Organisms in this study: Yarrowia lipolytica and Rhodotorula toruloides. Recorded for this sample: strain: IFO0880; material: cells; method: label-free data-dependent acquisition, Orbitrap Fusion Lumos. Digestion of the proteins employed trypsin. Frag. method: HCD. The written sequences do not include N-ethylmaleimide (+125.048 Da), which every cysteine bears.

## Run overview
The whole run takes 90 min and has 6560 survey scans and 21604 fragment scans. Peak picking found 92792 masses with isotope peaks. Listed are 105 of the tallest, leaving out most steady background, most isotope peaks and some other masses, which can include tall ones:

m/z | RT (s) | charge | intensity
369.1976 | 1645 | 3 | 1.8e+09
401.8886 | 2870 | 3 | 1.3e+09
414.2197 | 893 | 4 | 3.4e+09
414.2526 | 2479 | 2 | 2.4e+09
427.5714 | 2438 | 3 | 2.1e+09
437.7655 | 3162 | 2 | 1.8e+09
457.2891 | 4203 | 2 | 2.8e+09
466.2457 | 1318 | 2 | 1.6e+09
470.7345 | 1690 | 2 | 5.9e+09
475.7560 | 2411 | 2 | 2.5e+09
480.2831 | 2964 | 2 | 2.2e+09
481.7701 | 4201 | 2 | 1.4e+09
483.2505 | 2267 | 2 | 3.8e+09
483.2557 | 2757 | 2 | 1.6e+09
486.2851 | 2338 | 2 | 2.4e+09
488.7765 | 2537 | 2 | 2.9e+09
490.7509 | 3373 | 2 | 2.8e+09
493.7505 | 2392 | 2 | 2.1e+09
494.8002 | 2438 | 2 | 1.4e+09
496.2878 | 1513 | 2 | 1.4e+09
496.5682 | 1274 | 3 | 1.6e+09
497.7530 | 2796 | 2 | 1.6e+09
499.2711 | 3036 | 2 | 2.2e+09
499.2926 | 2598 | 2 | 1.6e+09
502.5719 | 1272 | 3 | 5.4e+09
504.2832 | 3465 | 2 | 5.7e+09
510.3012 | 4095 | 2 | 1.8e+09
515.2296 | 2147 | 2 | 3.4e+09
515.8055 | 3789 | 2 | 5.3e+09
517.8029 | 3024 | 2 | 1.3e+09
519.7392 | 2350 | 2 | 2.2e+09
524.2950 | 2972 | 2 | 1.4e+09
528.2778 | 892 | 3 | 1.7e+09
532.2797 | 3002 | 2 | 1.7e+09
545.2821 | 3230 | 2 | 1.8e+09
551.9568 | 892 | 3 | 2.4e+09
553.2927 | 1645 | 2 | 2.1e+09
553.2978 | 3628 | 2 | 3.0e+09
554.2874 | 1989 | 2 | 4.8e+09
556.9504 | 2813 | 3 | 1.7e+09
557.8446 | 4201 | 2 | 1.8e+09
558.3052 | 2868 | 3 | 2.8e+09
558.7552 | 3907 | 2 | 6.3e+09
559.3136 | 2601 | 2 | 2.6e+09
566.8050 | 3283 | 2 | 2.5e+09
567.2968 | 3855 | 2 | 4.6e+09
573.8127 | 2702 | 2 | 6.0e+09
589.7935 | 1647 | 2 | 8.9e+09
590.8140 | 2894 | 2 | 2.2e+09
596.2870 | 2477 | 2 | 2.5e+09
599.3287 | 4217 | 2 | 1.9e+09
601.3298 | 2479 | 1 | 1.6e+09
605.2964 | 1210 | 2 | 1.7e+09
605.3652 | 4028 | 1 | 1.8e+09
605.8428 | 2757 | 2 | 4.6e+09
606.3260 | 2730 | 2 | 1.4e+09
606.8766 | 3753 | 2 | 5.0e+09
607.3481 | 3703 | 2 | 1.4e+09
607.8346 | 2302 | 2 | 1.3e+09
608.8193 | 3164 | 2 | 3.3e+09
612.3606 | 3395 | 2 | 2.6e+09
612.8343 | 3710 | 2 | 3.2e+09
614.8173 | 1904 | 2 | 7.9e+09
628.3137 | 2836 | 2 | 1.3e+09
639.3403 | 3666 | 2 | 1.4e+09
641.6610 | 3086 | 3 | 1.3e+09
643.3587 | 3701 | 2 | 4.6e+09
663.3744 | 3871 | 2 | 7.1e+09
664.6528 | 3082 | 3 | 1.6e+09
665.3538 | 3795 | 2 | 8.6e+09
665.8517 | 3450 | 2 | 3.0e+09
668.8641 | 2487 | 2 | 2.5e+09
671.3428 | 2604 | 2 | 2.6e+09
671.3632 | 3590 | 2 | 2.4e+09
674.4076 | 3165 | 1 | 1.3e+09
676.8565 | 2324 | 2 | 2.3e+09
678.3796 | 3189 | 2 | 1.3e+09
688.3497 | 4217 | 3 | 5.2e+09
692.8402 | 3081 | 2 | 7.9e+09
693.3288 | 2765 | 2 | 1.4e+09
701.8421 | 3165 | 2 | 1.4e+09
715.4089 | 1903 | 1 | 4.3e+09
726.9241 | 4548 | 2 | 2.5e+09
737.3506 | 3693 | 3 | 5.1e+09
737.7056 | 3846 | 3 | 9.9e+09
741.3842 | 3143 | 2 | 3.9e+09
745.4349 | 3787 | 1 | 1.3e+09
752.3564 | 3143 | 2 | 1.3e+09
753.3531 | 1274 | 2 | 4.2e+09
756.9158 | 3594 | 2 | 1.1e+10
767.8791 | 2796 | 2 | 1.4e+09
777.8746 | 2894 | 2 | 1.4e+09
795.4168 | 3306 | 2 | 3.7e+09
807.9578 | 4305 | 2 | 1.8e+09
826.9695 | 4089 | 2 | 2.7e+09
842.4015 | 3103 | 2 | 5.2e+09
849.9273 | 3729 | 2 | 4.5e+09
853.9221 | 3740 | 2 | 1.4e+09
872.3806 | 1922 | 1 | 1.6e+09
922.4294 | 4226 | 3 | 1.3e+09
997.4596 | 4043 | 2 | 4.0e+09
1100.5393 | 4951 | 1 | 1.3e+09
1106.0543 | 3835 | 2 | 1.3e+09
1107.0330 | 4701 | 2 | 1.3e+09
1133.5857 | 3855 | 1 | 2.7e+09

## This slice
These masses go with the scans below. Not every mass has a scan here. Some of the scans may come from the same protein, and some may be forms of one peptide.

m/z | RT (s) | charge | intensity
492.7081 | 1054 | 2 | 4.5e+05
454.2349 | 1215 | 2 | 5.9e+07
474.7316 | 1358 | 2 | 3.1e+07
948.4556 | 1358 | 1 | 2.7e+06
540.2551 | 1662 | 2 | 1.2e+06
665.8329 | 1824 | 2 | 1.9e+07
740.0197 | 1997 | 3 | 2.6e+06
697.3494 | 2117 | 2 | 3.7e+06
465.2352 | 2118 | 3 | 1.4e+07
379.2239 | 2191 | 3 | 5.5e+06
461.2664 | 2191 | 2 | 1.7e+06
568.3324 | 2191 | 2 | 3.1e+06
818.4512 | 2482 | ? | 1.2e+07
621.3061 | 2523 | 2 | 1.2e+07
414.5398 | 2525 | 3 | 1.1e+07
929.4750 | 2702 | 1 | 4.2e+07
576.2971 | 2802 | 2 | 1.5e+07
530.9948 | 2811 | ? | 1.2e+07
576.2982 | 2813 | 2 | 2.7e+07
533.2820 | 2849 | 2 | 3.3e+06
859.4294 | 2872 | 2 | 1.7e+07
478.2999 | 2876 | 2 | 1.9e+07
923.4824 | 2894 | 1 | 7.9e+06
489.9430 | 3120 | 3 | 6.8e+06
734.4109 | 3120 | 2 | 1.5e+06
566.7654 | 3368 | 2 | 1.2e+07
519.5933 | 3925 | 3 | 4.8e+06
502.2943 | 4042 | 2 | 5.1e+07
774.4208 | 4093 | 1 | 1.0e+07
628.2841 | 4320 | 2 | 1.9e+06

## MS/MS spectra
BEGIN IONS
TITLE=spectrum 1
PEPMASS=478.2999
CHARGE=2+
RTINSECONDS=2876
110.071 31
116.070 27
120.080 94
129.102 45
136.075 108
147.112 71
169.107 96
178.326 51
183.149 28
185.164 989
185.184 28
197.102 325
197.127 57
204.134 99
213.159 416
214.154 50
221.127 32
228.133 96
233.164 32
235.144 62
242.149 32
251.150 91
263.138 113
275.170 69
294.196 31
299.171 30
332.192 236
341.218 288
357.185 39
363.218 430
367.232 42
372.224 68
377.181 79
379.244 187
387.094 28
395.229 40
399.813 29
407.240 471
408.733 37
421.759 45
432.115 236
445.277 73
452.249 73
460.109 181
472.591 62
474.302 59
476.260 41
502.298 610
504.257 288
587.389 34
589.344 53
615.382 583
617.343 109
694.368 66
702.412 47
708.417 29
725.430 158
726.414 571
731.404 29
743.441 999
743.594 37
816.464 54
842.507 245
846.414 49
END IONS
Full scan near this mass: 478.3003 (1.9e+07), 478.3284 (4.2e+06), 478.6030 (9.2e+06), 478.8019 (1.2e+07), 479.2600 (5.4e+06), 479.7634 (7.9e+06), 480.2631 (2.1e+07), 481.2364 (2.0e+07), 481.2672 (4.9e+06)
Likeliest peptide: IVQLGLGAGK, probability 0.99
Peak assignments:
y8: 743.441
a2: 185.164
y6: 502.298
y7: 615.382
y8-NH3: 726.414
b2: 213.159
b3: 341.218
y9: 842.507
y4: 332.192
y2: 204.134
int. VQ: 228.133
y5: 445.277
y1: 147.112
y3: 275.170
y8²⁺: 372.224
int. QL-CO: 214.154
y1-H2O: 129.102
y9²⁺: 421.759
int. QL: 242.149
int. QLG: 299.171

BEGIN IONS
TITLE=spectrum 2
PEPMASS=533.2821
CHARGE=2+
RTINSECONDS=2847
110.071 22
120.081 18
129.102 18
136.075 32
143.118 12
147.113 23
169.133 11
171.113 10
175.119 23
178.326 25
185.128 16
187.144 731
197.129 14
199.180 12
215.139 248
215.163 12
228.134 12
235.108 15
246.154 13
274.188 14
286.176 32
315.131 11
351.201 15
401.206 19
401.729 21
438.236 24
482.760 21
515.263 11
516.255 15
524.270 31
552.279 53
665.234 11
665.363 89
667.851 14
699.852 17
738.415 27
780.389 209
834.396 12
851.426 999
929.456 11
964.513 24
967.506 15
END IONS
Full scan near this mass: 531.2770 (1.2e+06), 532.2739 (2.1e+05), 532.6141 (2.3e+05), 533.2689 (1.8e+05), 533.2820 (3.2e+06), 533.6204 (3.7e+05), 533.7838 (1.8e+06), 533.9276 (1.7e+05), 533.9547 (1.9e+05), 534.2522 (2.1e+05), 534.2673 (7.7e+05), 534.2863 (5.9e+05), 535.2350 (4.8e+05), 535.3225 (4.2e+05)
Likeliest peptide: TLADINSGFK, probability 0.99
Peak assignments:
y8: 851.426
a2: 187.144
b2: 215.139
y7: 780.389
y6: 665.363
y5: 552.279
b3: 286.176
y9: 964.513
y4: 438.236
y1: 147.113
y9²⁺: 482.760
b4: 401.206
y1-H2O: 129.102
imm(F): 120.081
int. LA: 185.128
y3: 351.201
b2-H2O: 197.129
int. IN: 228.134
y8-NH3: 834.396

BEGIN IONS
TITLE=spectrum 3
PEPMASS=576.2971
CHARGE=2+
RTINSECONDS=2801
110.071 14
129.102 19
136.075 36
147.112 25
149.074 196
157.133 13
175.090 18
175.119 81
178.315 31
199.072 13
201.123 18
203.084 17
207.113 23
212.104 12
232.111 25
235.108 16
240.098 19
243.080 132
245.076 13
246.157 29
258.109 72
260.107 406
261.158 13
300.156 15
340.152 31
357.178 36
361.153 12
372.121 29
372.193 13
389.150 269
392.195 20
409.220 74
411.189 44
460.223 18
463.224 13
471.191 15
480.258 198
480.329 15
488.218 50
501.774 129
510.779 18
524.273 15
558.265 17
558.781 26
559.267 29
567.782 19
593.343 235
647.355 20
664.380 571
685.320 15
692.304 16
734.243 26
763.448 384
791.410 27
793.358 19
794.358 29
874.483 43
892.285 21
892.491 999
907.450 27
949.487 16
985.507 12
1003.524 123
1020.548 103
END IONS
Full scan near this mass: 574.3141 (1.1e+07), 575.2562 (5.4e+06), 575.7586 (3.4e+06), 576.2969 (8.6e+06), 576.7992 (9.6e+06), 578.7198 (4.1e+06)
Likeliest peptide: MQEVALAYAR, probability 0.99
Peak assignments:
y8: 892.491
y6: 664.380
b2: 260.107
y7: 763.448
b3: 389.150
y5: 593.343
y4: 480.258
b2-NH3: 243.080
y9-H2O²⁺: 501.774
y9-NH3: 1003.524
y9: 1020.548
y1: 175.119
y3: 409.220
int. QE: 258.109
b4: 488.218
y8-H2O: 874.483
int. QEV: 357.178
imm(Y): 136.075
y2: 246.157
b3-NH3: 372.121
a2: 232.111
int. AY-CO: 207.113
y3-NH3: 392.195
y6-NH3: 647.355
int. QE-H2O: 240.098
precursor-NH3²⁺: 567.782
a4: 460.223
y9²⁺: 510.779
int. AY: 235.108
b4-NH3: 471.191
int. EVA: 300.156
a3: 361.153

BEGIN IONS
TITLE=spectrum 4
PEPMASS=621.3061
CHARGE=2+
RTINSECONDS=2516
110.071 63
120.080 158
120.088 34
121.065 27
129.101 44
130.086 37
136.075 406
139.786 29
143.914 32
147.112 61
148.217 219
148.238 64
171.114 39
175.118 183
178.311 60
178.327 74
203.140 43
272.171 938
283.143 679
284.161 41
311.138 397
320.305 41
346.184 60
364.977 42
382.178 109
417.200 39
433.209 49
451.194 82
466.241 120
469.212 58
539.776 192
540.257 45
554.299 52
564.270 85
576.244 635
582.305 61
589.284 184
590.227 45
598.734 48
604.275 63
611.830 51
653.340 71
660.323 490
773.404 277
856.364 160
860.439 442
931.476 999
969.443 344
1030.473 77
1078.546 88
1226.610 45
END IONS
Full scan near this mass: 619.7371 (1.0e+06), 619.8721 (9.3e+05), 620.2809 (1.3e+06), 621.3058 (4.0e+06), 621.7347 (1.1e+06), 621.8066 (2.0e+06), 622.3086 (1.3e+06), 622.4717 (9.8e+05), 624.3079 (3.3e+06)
Likeliest peptide: YFASLANYHR, probability 0.99
Peak assignments:
y8: 931.476
a2: 283.143
y5: 660.323
y7: 860.439
imm(Y): 136.075
b2: 311.138
y6: 773.404
y9²⁺: 539.776
y4: 589.284
y1: 175.118
imm(F): 120.080
y8²⁺: 466.241
b3: 382.178
y9: 1078.546
b4-H2O: 451.194
imm(H): 110.071
b4: 469.212

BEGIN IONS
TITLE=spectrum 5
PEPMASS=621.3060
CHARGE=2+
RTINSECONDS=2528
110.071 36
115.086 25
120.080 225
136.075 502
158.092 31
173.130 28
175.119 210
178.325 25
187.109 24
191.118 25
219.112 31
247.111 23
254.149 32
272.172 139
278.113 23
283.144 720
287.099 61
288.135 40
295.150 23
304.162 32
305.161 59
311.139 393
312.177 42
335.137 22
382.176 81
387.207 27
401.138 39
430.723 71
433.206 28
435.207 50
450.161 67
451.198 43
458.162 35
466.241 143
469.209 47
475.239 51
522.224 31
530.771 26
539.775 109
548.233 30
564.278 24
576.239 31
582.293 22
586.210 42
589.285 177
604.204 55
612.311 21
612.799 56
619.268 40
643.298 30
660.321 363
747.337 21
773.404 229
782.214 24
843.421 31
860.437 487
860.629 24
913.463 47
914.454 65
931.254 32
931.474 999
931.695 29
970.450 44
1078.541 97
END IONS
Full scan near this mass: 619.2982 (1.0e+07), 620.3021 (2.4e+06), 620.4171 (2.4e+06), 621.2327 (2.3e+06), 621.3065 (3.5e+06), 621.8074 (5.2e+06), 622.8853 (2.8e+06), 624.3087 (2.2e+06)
The same precursor as scan 4 and at about the same time. The peaks in common include that scan's y4, y5, y6, y7, y8, y8²⁺, y9 and y9²⁺.
Likeliest peptide: YFASLANYHR, probability 0.99
Peak assignments:
y8: 931.474
a2: 283.144
imm(Y): 136.075
y7: 860.437
b2: 311.139
y5: 660.321
y6: 773.404
imm(F): 120.080
y1: 175.119
y4: 589.285
y8²⁺: 466.241
y9²⁺: 539.775
y9: 1078.541
b3: 382.176
y7²⁺: 430.723
y8-NH3: 914.454
precursor-NH3²⁺: 612.799
y3: 475.239
y8-H2O: 913.463
b4: 469.209
b4-H2O: 451.198
y2: 312.177
imm(H): 110.071
int. FA: 219.112
y1-NH3: 158.092
y5-NH3: 643.298
y6²⁺: 387.207
y9-H2O²⁺: 530.771
int. FA-CO: 191.118
b5-H2O: 564.278
int. NY: 278.113
y2-NH3: 295.150
b5: 582.293

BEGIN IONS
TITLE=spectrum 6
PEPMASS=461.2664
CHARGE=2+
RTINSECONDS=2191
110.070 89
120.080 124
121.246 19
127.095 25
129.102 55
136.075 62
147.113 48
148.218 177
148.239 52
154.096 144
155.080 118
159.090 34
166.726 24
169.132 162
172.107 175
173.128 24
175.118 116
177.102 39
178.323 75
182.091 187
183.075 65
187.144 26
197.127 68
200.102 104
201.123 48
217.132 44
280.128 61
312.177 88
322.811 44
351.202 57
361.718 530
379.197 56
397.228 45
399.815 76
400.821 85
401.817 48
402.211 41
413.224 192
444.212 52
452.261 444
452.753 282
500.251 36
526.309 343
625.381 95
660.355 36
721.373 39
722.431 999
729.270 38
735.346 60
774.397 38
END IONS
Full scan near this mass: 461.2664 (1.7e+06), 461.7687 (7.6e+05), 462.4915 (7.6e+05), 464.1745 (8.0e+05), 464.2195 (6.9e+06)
Likeliest peptide: QAPVITHR, probability 0.99
Peak assignments:
y6: 722.431
y6²⁺: 361.718
precursor-H2O²⁺: 452.261
y4: 526.309
precursor-NH3²⁺: 452.753
y3: 413.224
b2-H2O: 182.091
a2: 172.107
int. PV-CO: 169.132
y1: 175.118
b2: 200.102
y5: 625.381
imm(H): 110.070
y2: 312.177
int. PV: 197.127
b2-NH3: 183.075
b3-NH3: 280.128
b4-NH3: 379.197

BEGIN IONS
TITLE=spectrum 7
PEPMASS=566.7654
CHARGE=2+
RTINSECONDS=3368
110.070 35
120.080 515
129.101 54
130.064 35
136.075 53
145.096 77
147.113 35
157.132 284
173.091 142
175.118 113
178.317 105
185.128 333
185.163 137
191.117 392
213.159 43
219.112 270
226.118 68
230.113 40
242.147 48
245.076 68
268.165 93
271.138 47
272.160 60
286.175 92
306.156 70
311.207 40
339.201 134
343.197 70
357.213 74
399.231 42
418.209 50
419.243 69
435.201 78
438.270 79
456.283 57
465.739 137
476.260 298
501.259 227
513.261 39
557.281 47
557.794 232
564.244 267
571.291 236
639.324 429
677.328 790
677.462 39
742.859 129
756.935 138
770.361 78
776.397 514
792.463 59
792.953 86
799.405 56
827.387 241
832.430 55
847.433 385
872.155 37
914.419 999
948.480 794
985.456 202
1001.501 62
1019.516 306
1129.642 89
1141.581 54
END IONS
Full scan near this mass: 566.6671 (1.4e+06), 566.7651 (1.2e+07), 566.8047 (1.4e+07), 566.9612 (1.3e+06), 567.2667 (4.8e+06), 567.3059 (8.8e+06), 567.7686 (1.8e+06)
Likeliest peptide: FASGMYGPFR, probability 0.99
Peak assignments:
y8: 914.419
imm(F): 120.080
y5: 639.324
a2: 191.117
y4: 476.260
b2: 219.112
y7: 827.387
y9: 985.456
y1: 175.118
y6: 770.361
y3: 419.243
imm(Y): 136.075
Looks chimeric with: IATAVLEEMR [z=2] - b2 185.128, b3 286.175, y2 306.156, b4 357.213, y3 435.201, b5 456.283, y4 564.244, y5 677.328, y6 776.397, y7 847.433, y8 948.480, y9 1019.516

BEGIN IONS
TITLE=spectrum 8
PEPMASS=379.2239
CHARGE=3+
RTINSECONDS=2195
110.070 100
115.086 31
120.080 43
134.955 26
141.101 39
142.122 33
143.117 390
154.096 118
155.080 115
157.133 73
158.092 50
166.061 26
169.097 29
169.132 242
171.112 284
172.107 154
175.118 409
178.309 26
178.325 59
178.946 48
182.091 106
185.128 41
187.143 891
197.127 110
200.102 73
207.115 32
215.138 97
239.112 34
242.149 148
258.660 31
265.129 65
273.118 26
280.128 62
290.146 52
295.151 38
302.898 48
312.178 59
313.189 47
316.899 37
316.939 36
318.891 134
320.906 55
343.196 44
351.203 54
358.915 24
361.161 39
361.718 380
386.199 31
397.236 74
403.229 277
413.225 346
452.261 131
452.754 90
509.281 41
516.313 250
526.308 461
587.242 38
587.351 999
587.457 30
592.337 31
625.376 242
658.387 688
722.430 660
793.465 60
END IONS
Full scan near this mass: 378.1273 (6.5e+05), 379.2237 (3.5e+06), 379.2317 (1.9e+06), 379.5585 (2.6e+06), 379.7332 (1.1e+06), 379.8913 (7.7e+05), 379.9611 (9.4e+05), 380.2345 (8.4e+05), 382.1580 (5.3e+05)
Compared with scan 6, the neutral mass is about 214.13 Da heavier. The two peak together, so the shorter may have broken off the longer in the ion source. The peaks in common include that scan's y1, y2, y3, y4, y5, y6 and y6²⁺.
Likeliest peptide: TLQAPVITHR, probability 0.99
Peak assignments:
a2: 187.143
y6: 722.430
y4: 526.308
y1: 175.118
y6²⁺: 361.718
y3: 413.225
y5: 625.376
int. QA-CO: 172.107
int. LQ: 242.149
y8-H2O²⁺: 452.261
b2-H2O: 197.127
imm(H): 110.070
b2: 215.138
y8-NH3²⁺: 452.754
y7²⁺: 397.236
int. QA: 200.102
y7: 793.465
y2: 312.178
y1-NH3: 158.092
y5²⁺: 313.189
b3: 343.196
y4-NH3: 509.281
int. AP-CO: 141.101
y2-NH3: 295.151
int. TH: 239.112
y3²⁺: 207.115
b6-H2O: 592.337
int. AP: 169.097

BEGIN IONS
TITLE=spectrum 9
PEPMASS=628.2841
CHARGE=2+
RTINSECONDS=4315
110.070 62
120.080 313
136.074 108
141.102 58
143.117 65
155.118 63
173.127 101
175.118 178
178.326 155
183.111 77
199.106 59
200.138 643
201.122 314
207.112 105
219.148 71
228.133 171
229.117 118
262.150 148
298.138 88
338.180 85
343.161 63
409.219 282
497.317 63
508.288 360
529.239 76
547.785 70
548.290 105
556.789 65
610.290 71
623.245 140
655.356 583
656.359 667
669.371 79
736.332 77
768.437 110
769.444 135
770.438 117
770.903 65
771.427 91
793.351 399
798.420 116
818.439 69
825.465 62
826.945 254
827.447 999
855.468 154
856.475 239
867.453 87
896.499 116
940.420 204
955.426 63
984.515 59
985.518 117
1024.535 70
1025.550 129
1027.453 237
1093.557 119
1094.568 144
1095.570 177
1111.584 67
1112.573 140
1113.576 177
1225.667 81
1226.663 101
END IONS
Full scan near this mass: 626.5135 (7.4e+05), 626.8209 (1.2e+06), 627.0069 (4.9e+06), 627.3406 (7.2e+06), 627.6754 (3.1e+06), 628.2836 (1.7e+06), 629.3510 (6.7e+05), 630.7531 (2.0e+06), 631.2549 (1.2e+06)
Likeliest peptide: DLSFGIDMDSR, probability 0.99
Peak assignments:
y7: 793.351
a2: 201.122
imm(F): 120.080
y9: 1027.453
y8: 940.420
y1: 175.118
y2: 262.150
y5: 623.245
b2: 229.117
b3-H2O: 298.138
y6: 736.332
Looks chimeric with: NILRPETAESLFVAYR [z=3] - b2 228.133, y2 338.180, y3 409.219, b4 497.317, y4 508.288, y5 655.356, y6 768.437, y7 855.468, y8 984.515

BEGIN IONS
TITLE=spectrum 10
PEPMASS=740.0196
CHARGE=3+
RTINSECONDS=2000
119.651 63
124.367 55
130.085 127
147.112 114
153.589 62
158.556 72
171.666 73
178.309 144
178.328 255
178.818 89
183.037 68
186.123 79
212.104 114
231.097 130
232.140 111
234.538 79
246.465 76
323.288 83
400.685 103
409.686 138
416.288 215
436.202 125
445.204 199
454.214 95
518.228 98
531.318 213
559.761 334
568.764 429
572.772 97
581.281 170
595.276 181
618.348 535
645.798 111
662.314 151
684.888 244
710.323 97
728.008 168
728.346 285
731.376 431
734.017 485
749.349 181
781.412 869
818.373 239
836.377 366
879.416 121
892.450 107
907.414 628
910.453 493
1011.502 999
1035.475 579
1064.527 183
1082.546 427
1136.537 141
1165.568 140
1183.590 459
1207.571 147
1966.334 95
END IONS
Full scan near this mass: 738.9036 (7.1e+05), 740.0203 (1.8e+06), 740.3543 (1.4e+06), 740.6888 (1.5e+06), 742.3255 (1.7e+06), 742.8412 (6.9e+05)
Likeliest peptide: SRTETSSSAQTATEYSN[+0.9840]GLVK, probability 0.98
Peak assignments:
y9: 1011.502
y7: 781.412
b9: 907.414
b10: 1035.475
y6: 618.348
y8: 910.453
precursor-H2O³⁺: 734.017
y11: 1183.590
b11²⁺: 568.764
y10: 1082.546
b8: 836.377
b11-H2O²⁺: 559.761
b8-H2O: 818.373
y4: 416.288
y5: 531.318
b9-H2O²⁺: 445.204
y10-H2O: 1064.527
b7: 749.349
b12-H2O²⁺: 595.276
b6: 662.314
b12: 1207.571
y11-H2O: 1165.568
b8-H2O²⁺: 409.686
int. TE: 231.097
y1-NH3: 130.085
a9: 879.416
y1: 147.112
b13-H2O²⁺: 645.798
y8-H2O: 892.450
b14-H2O²⁺: 710.323
b9²⁺: 454.214

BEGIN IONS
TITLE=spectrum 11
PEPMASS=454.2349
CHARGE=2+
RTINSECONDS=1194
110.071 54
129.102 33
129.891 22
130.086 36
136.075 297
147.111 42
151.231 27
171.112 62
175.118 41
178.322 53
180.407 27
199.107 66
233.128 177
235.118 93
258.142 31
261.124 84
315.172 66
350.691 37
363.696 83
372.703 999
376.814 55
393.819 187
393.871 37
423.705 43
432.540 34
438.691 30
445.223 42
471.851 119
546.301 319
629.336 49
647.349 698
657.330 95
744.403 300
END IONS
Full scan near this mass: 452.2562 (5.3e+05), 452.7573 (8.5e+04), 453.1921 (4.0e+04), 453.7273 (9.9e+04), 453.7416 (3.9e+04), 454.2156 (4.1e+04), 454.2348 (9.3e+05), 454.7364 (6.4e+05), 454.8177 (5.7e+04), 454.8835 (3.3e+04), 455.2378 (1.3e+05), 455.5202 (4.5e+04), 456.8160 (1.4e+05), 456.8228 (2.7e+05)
Likeliest peptide: YPTGTNVR, probability 0.75
Peak assignments:
y7²⁺: 372.703
y6: 647.349
y5: 546.301
y7: 744.403
imm(Y): 136.075
a2: 233.128
b2: 261.124
y7-H2O²⁺: 363.696
y6-H2O²⁺: 315.172
int. PT: 199.107
int. PT-CO: 171.112
y6-H2O: 629.336
y1: 175.118

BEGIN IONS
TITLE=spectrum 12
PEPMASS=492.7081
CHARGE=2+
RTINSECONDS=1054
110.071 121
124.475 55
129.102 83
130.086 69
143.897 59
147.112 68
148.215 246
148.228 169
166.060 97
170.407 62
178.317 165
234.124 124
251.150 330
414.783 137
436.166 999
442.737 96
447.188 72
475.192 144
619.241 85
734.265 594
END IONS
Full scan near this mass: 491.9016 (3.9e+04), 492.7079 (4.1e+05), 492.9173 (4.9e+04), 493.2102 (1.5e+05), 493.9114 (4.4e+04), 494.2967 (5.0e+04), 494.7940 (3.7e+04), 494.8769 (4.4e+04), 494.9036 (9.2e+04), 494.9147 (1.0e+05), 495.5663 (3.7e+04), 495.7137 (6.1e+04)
Likeliest peptide: no peptide assigned

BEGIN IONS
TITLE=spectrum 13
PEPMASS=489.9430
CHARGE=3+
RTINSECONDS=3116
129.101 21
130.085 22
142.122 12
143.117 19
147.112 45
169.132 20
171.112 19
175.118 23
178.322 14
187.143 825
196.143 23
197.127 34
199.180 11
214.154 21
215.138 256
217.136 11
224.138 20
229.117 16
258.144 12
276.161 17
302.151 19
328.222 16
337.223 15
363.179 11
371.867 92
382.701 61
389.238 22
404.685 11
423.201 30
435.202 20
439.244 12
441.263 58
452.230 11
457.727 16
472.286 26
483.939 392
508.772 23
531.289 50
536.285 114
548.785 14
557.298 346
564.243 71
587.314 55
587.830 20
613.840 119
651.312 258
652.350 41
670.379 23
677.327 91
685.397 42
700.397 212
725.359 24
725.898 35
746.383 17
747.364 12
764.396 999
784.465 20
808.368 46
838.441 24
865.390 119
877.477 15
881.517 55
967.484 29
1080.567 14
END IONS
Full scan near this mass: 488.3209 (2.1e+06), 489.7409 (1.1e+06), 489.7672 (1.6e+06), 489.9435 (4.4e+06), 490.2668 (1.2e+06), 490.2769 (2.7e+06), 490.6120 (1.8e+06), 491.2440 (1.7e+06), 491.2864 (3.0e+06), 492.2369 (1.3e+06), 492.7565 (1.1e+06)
Likeliest peptide: QLLPLRQDDLEK, probability 0.99
Peak assignments:
precursor-H2O³⁺: 483.939
y9²⁺: 557.298
y10²⁺: 613.840
y9³⁺: 371.867
b9-H2O²⁺: 531.289
y1: 147.112
b11-H2O²⁺: 652.350
int. PLRQDD: 725.359
y8²⁺: 508.772
y11²⁺: 670.379
y3: 389.238
y1-NH3: 130.085
y1-H2O: 129.101
a2: 214.154
b2-H2O: 224.138
b10-H2O²⁺: 587.830
b3-H2O: 337.223
y9-NH3²⁺: 548.785
y2-H2O: 258.144
y7²⁺: 452.230
Looks chimeric with: TILDLM[+15.9949]TR [z=2] - y1 175.118, b2 215.138, b3 328.222, y3 423.201, y4 536.285, y5 651.312, y6 764.396, y7 877.477

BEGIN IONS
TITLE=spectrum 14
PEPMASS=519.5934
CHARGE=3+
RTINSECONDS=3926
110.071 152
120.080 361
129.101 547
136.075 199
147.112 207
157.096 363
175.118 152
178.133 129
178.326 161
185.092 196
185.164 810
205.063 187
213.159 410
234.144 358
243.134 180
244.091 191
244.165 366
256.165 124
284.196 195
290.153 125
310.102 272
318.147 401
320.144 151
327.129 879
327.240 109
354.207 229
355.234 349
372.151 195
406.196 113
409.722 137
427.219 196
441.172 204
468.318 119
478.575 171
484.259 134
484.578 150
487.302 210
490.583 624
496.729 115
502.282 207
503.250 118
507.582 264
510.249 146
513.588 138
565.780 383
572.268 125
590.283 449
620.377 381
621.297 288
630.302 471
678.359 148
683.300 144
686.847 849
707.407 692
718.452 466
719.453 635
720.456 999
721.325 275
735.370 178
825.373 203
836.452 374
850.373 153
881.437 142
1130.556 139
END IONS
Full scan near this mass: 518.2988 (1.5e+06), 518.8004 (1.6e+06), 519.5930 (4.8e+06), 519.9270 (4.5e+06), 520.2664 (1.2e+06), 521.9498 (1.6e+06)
Likeliest peptide: SPLEYMESTFKPK, probability 0.99
Peak assignments:
y11²⁺: 686.847
y6: 707.407
y12³⁺: 490.583
y1-H2O: 129.101
y10²⁺: 630.302
b5: 590.283
y9²⁺: 565.780
y5: 620.377
y7: 836.452
y2: 244.165
a2: 157.096
imm(F): 120.080
y3-NH3: 355.234
y10-H2O²⁺: 621.297
b6: 721.325
y6²⁺: 354.207
y1: 147.112
imm(Y): 136.075
b4: 427.219
b2: 185.092
int. LE: 243.134
y12²⁺: 735.370
b7: 850.373
y9: 1130.556
precursor-H2O³⁺: 513.588
y7-H2O²⁺: 409.722
b5-H2O: 572.268
int. PLEY: 503.250
int. LEY: 406.196

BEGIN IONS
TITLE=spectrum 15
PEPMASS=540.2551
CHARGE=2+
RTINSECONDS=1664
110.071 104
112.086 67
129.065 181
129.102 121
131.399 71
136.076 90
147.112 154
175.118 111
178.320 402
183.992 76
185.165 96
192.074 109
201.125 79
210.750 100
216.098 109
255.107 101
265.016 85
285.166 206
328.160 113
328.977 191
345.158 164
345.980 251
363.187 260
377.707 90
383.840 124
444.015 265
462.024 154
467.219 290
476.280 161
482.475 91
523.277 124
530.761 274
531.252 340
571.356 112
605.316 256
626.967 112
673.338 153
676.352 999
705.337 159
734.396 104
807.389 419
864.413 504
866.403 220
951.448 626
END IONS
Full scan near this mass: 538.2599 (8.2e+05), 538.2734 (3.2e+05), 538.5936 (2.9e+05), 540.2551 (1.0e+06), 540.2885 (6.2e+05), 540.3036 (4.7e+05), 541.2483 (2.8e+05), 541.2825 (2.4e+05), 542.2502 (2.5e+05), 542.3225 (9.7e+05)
Likeliest peptide: GASGMAEISEK, probability 0.99
Peak assignments:
y6: 676.352
y9: 951.448
y8: 864.413
y7: 807.389
precursor-H2O²⁺: 531.252
y9-H2O²⁺: 467.219
y3: 363.187
y5: 605.316
b2: 129.065
y4: 476.280
y1: 147.112
y1-H2O: 129.102
b3: 216.098
b4-H2O: 255.107
int. IS: 201.125

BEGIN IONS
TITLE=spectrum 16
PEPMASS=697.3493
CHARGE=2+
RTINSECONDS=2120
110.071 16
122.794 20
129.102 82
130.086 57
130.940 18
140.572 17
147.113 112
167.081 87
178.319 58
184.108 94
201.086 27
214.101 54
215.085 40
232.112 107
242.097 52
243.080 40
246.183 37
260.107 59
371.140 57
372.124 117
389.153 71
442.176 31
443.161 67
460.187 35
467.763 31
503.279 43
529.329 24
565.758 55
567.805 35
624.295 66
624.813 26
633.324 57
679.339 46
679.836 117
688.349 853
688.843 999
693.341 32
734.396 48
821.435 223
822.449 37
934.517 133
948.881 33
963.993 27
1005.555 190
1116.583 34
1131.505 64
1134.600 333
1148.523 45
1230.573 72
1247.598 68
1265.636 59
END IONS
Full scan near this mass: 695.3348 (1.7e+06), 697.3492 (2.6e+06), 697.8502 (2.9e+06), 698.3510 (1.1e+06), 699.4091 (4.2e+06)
Likeliest peptide: QMEALSNRMSVK, probability 0.99
Peak assignments:
precursor-NH3²⁺: 688.843
precursor-H2O²⁺: 688.349
y10: 1134.600
y7: 821.435
y9: 1005.555
y8: 934.517
b3-NH3: 372.124
y1: 147.113
a2: 232.112
y1-H2O: 129.102
b11-NH3: 1230.573
b3: 389.153
b11: 1247.598
b4-NH3: 443.161
b11²⁺: 624.295
b10-NH3: 1131.505
b2: 260.107
y11: 1265.636
y1-NH3: 130.086
b3-H2O: 371.140
y11²⁺: 633.324
b10-H2O²⁺: 565.758
b2-H2O: 242.097
y6: 734.396
b10: 1148.523
y9²⁺: 503.279
b2-NH3: 243.080
y2: 246.183
b4: 460.187
y10²⁺: 567.805
y10-H2O: 1116.583
b4-H2O: 442.176
y8²⁺: 467.763
int. EA: 201.086
y11-NH3²⁺: 624.813

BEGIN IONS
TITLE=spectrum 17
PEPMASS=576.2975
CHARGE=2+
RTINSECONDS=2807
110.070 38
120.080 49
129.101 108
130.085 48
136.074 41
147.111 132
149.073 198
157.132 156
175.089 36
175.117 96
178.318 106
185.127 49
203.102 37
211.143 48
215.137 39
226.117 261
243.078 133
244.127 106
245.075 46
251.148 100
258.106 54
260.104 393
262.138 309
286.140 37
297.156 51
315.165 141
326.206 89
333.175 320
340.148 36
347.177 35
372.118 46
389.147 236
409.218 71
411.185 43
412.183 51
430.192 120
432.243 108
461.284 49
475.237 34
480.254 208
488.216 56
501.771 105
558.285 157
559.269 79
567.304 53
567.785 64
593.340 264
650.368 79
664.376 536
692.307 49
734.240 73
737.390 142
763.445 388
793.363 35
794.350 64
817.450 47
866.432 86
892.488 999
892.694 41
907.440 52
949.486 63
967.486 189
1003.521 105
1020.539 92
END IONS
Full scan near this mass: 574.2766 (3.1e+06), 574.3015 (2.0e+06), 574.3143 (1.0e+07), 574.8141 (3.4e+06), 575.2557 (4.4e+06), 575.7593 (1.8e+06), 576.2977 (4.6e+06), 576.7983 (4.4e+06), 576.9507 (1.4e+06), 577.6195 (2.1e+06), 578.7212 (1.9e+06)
The same precursor as scan 3 and at about the same time. Shared peaks include that scan's y1, y3, y4, y5, y6, y7, y8 and y9.
Likeliest peptide: MQEVALAYAR, probability 0.99
Peak assignments:
y8: 892.488
y6: 664.376
b2: 260.104
y7: 763.445
y5: 593.340
b3: 389.147
y4: 480.254
int. AL-CO: 157.132
b2-NH3: 243.078
y9-NH3: 1003.521
y9-H2O²⁺: 501.771
y1: 175.117
y9: 1020.539
y3: 409.218
precursor-NH3²⁺: 567.785
b4: 488.216
int. QE: 258.106
int. AL: 185.127
b3-NH3: 372.118
imm(Y): 136.074

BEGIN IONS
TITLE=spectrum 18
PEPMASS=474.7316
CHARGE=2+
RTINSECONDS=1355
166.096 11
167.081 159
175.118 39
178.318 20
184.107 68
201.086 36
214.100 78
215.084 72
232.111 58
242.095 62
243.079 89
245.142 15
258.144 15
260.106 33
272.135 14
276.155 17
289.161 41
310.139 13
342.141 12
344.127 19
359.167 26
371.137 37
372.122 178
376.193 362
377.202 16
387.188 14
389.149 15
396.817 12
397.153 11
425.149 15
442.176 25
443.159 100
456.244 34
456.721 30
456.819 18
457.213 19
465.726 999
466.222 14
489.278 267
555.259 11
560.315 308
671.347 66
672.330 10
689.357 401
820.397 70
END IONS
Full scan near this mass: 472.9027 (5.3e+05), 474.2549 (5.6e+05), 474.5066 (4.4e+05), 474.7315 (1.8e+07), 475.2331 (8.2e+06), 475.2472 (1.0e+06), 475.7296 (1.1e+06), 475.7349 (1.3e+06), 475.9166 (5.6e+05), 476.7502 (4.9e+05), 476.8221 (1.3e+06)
Compared with scan 16, this peptide measures about 445.24 Da lighter. Shared peaks include scan 16's b2 and b3. Shifted by that mass, divided by the ion's charge: that scan's y6 to 289.161 (y2 here), y7 to 376.193 (y3 here), y8 to 489.278 (y4 here), y8²⁺ to 245.142 (y4²⁺ here), y9 to 560.315 (y5 here).
Likeliest peptide: QMEALSNR, probability 0.99
Peak assignments:
precursor-H2O²⁺: 465.726
y6: 689.357
y3: 376.193
y5: 560.315
y4: 489.278
b3-NH3: 372.122
b4-NH3: 443.159
b2-NH3: 243.079
y7: 820.397
y6-H2O: 671.347
b2-H2O: 242.095
a2: 232.111
y2: 289.161
y1: 175.118
b3-H2O: 371.137
int. EA: 201.086
b2: 260.106
y3-NH3: 359.167
b4-H2O: 442.176
b3: 389.149
y4²⁺: 245.142
precursor-NH3²⁺: 466.222
y2-NH3: 272.135
b5-H2O: 555.259
y6-NH3: 672.330

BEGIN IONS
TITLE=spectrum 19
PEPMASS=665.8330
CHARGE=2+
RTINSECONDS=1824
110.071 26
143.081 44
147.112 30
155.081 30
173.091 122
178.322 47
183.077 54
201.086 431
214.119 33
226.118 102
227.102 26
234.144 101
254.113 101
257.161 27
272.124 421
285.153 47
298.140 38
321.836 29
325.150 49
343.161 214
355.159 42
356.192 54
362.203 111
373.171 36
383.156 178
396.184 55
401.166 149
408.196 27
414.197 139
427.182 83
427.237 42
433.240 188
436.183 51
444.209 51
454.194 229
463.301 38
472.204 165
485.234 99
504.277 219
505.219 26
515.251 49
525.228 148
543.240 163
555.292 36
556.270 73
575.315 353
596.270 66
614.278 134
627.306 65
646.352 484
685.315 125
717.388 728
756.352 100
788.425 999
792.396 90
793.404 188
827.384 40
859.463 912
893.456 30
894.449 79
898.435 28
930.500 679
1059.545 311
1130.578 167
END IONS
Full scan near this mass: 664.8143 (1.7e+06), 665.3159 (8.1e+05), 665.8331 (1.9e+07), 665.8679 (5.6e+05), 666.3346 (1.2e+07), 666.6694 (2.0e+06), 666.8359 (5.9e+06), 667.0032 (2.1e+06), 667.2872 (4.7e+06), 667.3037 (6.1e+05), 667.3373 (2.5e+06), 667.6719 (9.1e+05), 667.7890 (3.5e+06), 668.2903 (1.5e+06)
Likeliest peptide: EAAEAAAAAAAAQSK, probability 0.99
Peak assignments:
y9: 788.425
y10: 859.463
y8: 717.388
y11: 930.500
y7: 646.352
b2: 201.086
b3: 272.124
y6: 575.315
y12: 1059.545
b5-H2O: 454.194
y5: 504.277
int. AAEA: 343.161
y4: 433.240
b4-H2O: 383.156
y13: 1130.578
b5: 472.204
b6: 543.240
b4: 401.166
b6-H2O: 525.228
b7: 614.278
b8: 685.315
a2: 173.091
y3: 362.203
y2: 234.144
b3-H2O: 254.113
b9: 756.352
b7-H2O: 596.270
b2-H2O: 183.077
a5: 444.209
int. AAAA: 285.153
int. AA: 143.081
b10: 827.384
a4: 373.171
int. AAA: 214.119
y1: 147.112

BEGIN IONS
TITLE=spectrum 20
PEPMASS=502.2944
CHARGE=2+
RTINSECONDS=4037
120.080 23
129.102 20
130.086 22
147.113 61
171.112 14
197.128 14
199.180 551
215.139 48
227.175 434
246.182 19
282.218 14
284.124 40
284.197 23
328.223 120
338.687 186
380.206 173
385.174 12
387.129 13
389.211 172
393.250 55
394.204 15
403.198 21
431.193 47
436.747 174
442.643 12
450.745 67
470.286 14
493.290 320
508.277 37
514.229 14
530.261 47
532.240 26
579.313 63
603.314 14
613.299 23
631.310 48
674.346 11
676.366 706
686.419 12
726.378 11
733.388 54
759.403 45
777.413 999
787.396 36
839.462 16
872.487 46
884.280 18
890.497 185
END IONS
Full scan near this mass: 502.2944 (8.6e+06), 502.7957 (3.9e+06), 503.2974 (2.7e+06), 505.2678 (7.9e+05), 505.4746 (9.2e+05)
Likeliest peptide: ILTPADFVK, probability 0.99
Peak assignments:
y7: 777.413
y6: 676.366
a2: 199.180
b2: 227.175
precursor-H2O²⁺: 493.290
y6²⁺: 338.687
y8: 890.497
y8-H2O²⁺: 436.747
y7-H2O²⁺: 380.206
y7²⁺: 389.211
b3: 328.223
y5: 579.313
y1: 147.113
y3: 393.250
int. LT: 215.139
int. PADFV: 530.261
int. PADF: 431.193
y8-H2O: 872.487
y7-H2O: 759.403
int. PAD: 284.124
y4: 508.277
imm(F): 120.080
y1-NH3: 130.086
y1-H2O: 129.102
y2: 246.182
b8-H2O: 839.462
int. LT-H2O: 197.128
int. TPAD: 385.174

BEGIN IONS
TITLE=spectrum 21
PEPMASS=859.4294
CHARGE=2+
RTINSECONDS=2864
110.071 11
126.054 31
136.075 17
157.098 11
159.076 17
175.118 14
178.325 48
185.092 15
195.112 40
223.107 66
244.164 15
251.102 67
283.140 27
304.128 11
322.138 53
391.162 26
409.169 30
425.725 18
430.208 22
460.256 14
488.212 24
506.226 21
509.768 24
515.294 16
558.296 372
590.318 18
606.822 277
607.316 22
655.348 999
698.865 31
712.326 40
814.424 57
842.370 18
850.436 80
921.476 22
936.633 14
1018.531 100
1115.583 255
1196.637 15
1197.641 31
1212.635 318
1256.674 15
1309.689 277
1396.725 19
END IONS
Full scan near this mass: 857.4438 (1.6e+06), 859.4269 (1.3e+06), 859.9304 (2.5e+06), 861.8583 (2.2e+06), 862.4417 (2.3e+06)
Likeliest peptide: SYASPPPPAPYSQLSR, probability 0.99
Peak assignments:
y12²⁺: 655.348
y10²⁺: 558.296
y11: 1212.635
y11²⁺: 606.822
y12: 1309.689
y10: 1115.583
y9: 1018.531
y7: 850.436
b2: 251.102
a2: 223.107
b3: 322.138
int. PP: 195.112
y13²⁺: 698.865
b4: 409.169
b4-H2O: 391.162
y9²⁺: 509.768
b5-H2O: 488.212
y8: 921.476
b5: 506.226
y13: 1396.725
y5: 590.318
int. AS: 159.076
imm(Y): 136.075
int. SP: 185.092
int. PPPPA: 460.256
y1: 175.118
int. SP-CO: 157.098
b3-H2O: 304.128

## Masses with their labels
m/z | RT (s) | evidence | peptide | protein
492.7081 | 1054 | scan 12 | no label | -
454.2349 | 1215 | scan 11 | YPTGTNVR (uncertain) | BY PROTMAP: gi|647398855|emb|CDR43090.1| RHTO0S07e08196g1_1 [Rhodosporidium toruloides] (A0A0K3CHQ9), if the peptide is right
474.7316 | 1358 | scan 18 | QMEALSNR | BY PROTMAP: gi|472587049|gb|EMS24548.1| MFS transporter, siderochrome-iron transporter [Rhodosporidium toruloides NP11] gi|647394766|emb|CDR36000.1| RHTO0S01e11980g1_1 [Rhodosporidium toruloides] (A0A0K3C6P7)
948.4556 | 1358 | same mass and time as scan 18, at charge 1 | QMEALSNR | BY PROTMAP: gi|472587049|gb|EMS24548.1| MFS transporter, siderochrome-iron transporter [Rhodosporidium toruloides NP11] gi|647394766|emb|CDR36000.1| RHTO0S01e11980g1_1 [Rhodosporidium toruloides] (A0A0K3C6P7)
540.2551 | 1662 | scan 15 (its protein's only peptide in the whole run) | GASGMAEISEK | Arginine biosynthesis bifunctional protein ArgJ, mitochondrial (A0A0K3CIE7) (rests on one peptide)
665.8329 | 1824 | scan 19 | EAAEAAAAAAAAQSK | BY PROTMAP: gi|647398855|emb|CDR43090.1| RHTO0S07e08196g1_1 [Rhodosporidium toruloides] (A0A0K3CHQ9)
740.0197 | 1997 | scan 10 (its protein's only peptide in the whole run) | SRTETSSSAQTATEYSN[+0.9840]GLVK | BY PROTMAP: gi|342320869|gb|EGU12807.1| Proteophosphoglycan ppg4 [Rhodotorula glutinis ATCC 204091] (A0A0K3CCU6) (rests on one peptide)
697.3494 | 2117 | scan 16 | QMEALSNRMSVK | BY PROTMAP: gi|472587049|gb|EMS24548.1| MFS transporter, siderochrome-iron transporter [Rhodosporidium toruloides NP11] gi|647394766|emb|CDR36000.1| RHTO0S01e11980g1_1 [Rhodosporidium toruloides] (A0A0K3C6P7)
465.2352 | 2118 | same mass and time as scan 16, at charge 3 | QMEALSNRMSVK | BY PROTMAP: gi|472587049|gb|EMS24548.1| MFS transporter, siderochrome-iron transporter [Rhodosporidium toruloides NP11] gi|647394766|emb|CDR36000.1| RHTO0S01e11980g1_1 [Rhodosporidium toruloides] (A0A0K3C6P7)
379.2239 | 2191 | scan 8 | TLQAPVITHR | BY PROTMAP: gi|647398855|emb|CDR43090.1| RHTO0S07e08196g1_1 [Rhodosporidium toruloides] (A0A0K3CHQ9)
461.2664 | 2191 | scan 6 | QAPVITHR | BY PROTMAP: gi|647398855|emb|CDR43090.1| RHTO0S07e08196g1_1 [Rhodosporidium toruloides] (A0A0K3CHQ9)
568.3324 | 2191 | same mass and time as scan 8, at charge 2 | TLQAPVITHR | BY PROTMAP: gi|647398855|emb|CDR43090.1| RHTO0S07e08196g1_1 [Rhodosporidium toruloides] (A0A0K3CHQ9)
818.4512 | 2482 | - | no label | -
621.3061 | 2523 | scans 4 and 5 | YFASLANYHR | BRO domain-containing protein 1 (A0A0K3CJJ8)
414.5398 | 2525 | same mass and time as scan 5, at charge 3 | YFASLANYHR | BRO domain-containing protein 1 (A0A0K3CJJ8)
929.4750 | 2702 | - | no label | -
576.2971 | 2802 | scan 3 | MQEVALAYAR | Delta-aminolevulinic acid dehydratase (A0A0K3CBJ4)
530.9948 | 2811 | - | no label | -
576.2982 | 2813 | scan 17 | MQEVALAYAR | Delta-aminolevulinic acid dehydratase (A0A0K3CBJ4)
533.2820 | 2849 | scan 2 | TLADINSGFK | BRO domain-containing protein 1 (A0A0K3CJJ8)
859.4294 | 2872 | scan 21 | SYASPPPPAPYSQLSR | BRO domain-containing protein 1 (A0A0K3CJJ8)
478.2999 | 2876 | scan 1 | IVQLGLGAGK | RHTO0S08e03884g1_1 (A0A061B6Z3)
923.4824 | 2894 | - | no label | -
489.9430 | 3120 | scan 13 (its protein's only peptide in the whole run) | QLLPLRQDDLEK | BY PROTMAP: gi|647394802|emb|CDR36036.1| RHTO0S01e12772g1_1 [Rhodosporidium toruloides] (A0A0K3C6M6) (rests on one peptide)
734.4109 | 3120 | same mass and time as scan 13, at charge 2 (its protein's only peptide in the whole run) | QLLPLRQDDLEK | BY PROTMAP: gi|647394802|emb|CDR36036.1| RHTO0S01e12772g1_1 [Rhodosporidium toruloides] (A0A0K3C6M6) (rests on one peptide)
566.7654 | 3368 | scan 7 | FASGMYGPFR | Delta-aminolevulinic acid dehydratase (A0A0K3CBJ4)
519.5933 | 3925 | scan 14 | SPLEYMESTFKPK | RHTO0S02e05600g1_1 (A0A061AHT5)
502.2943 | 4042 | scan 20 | ILTPADFVK | RHTO0S08e03884g1_1 (A0A061B6Z3)
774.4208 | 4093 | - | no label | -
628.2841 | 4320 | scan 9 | DLSFGIDMDSR | RHTO0S02e05600g1_1 (A0A061AHT5)

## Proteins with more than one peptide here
- Scans 1 and 20: 2 peptides of RHTO0S08e03884g1_1 (RHTO0S_08e03884g, A0A061B6Z3). These scans cover residues 80-89 and 798-806 of its 950 residues.
- Scans 2, 4, 5 and 21: 3 peptides of BRO domain-containing protein 1 (FGENESH: predicted gene_11.201, A0A0K3CJJ8). These scans cover residues 240-249, 666-675 and 870-885 of its 965 residues.
- Scans 3, 7 and 17: 2 peptides of Delta-aminolevulinic acid dehydratase (FGENESH: predicted gene_3.570, A0A0K3CBJ4). These scans cover residues 167-176 and 217-226 of its 1732 residues.
- Scans 6, 8 and 19: 3 peptides of BY PROTMAP: gi|647398855|emb|CDR43090.1| RHTO0S07e08196g1_1 [Rhodosporidium toruloides] (FGENESH: predicted gene_7.271, A0A0K3CHQ9). These scans cover residues 29-38 and 377-391 of its 533 residues. Scan 11 may belong here too.
- Scans 9 and 14: 2 peptides of RHTO0S02e05600g1_1 (RHTO0S_02e05600g, A0A061AHT5). These scans cover residues 412-422 and 475-487 of its 629 residues.
- Scans 16 and 18: 2 peptides of BY PROTMAP: gi|472587049|gb|EMS24548.1| MFS transporter, siderochrome-iron transporter [Rhodosporidium toruloides NP11] gi|647394766|emb|CDR36000.1| RHTO0S01e11980g1_1 [Rhodosporidium toruloides] (FGENESH: predicted gene_2.369, A0A0K3C6P7). These scans cover residues 49-60 of its 601 residues.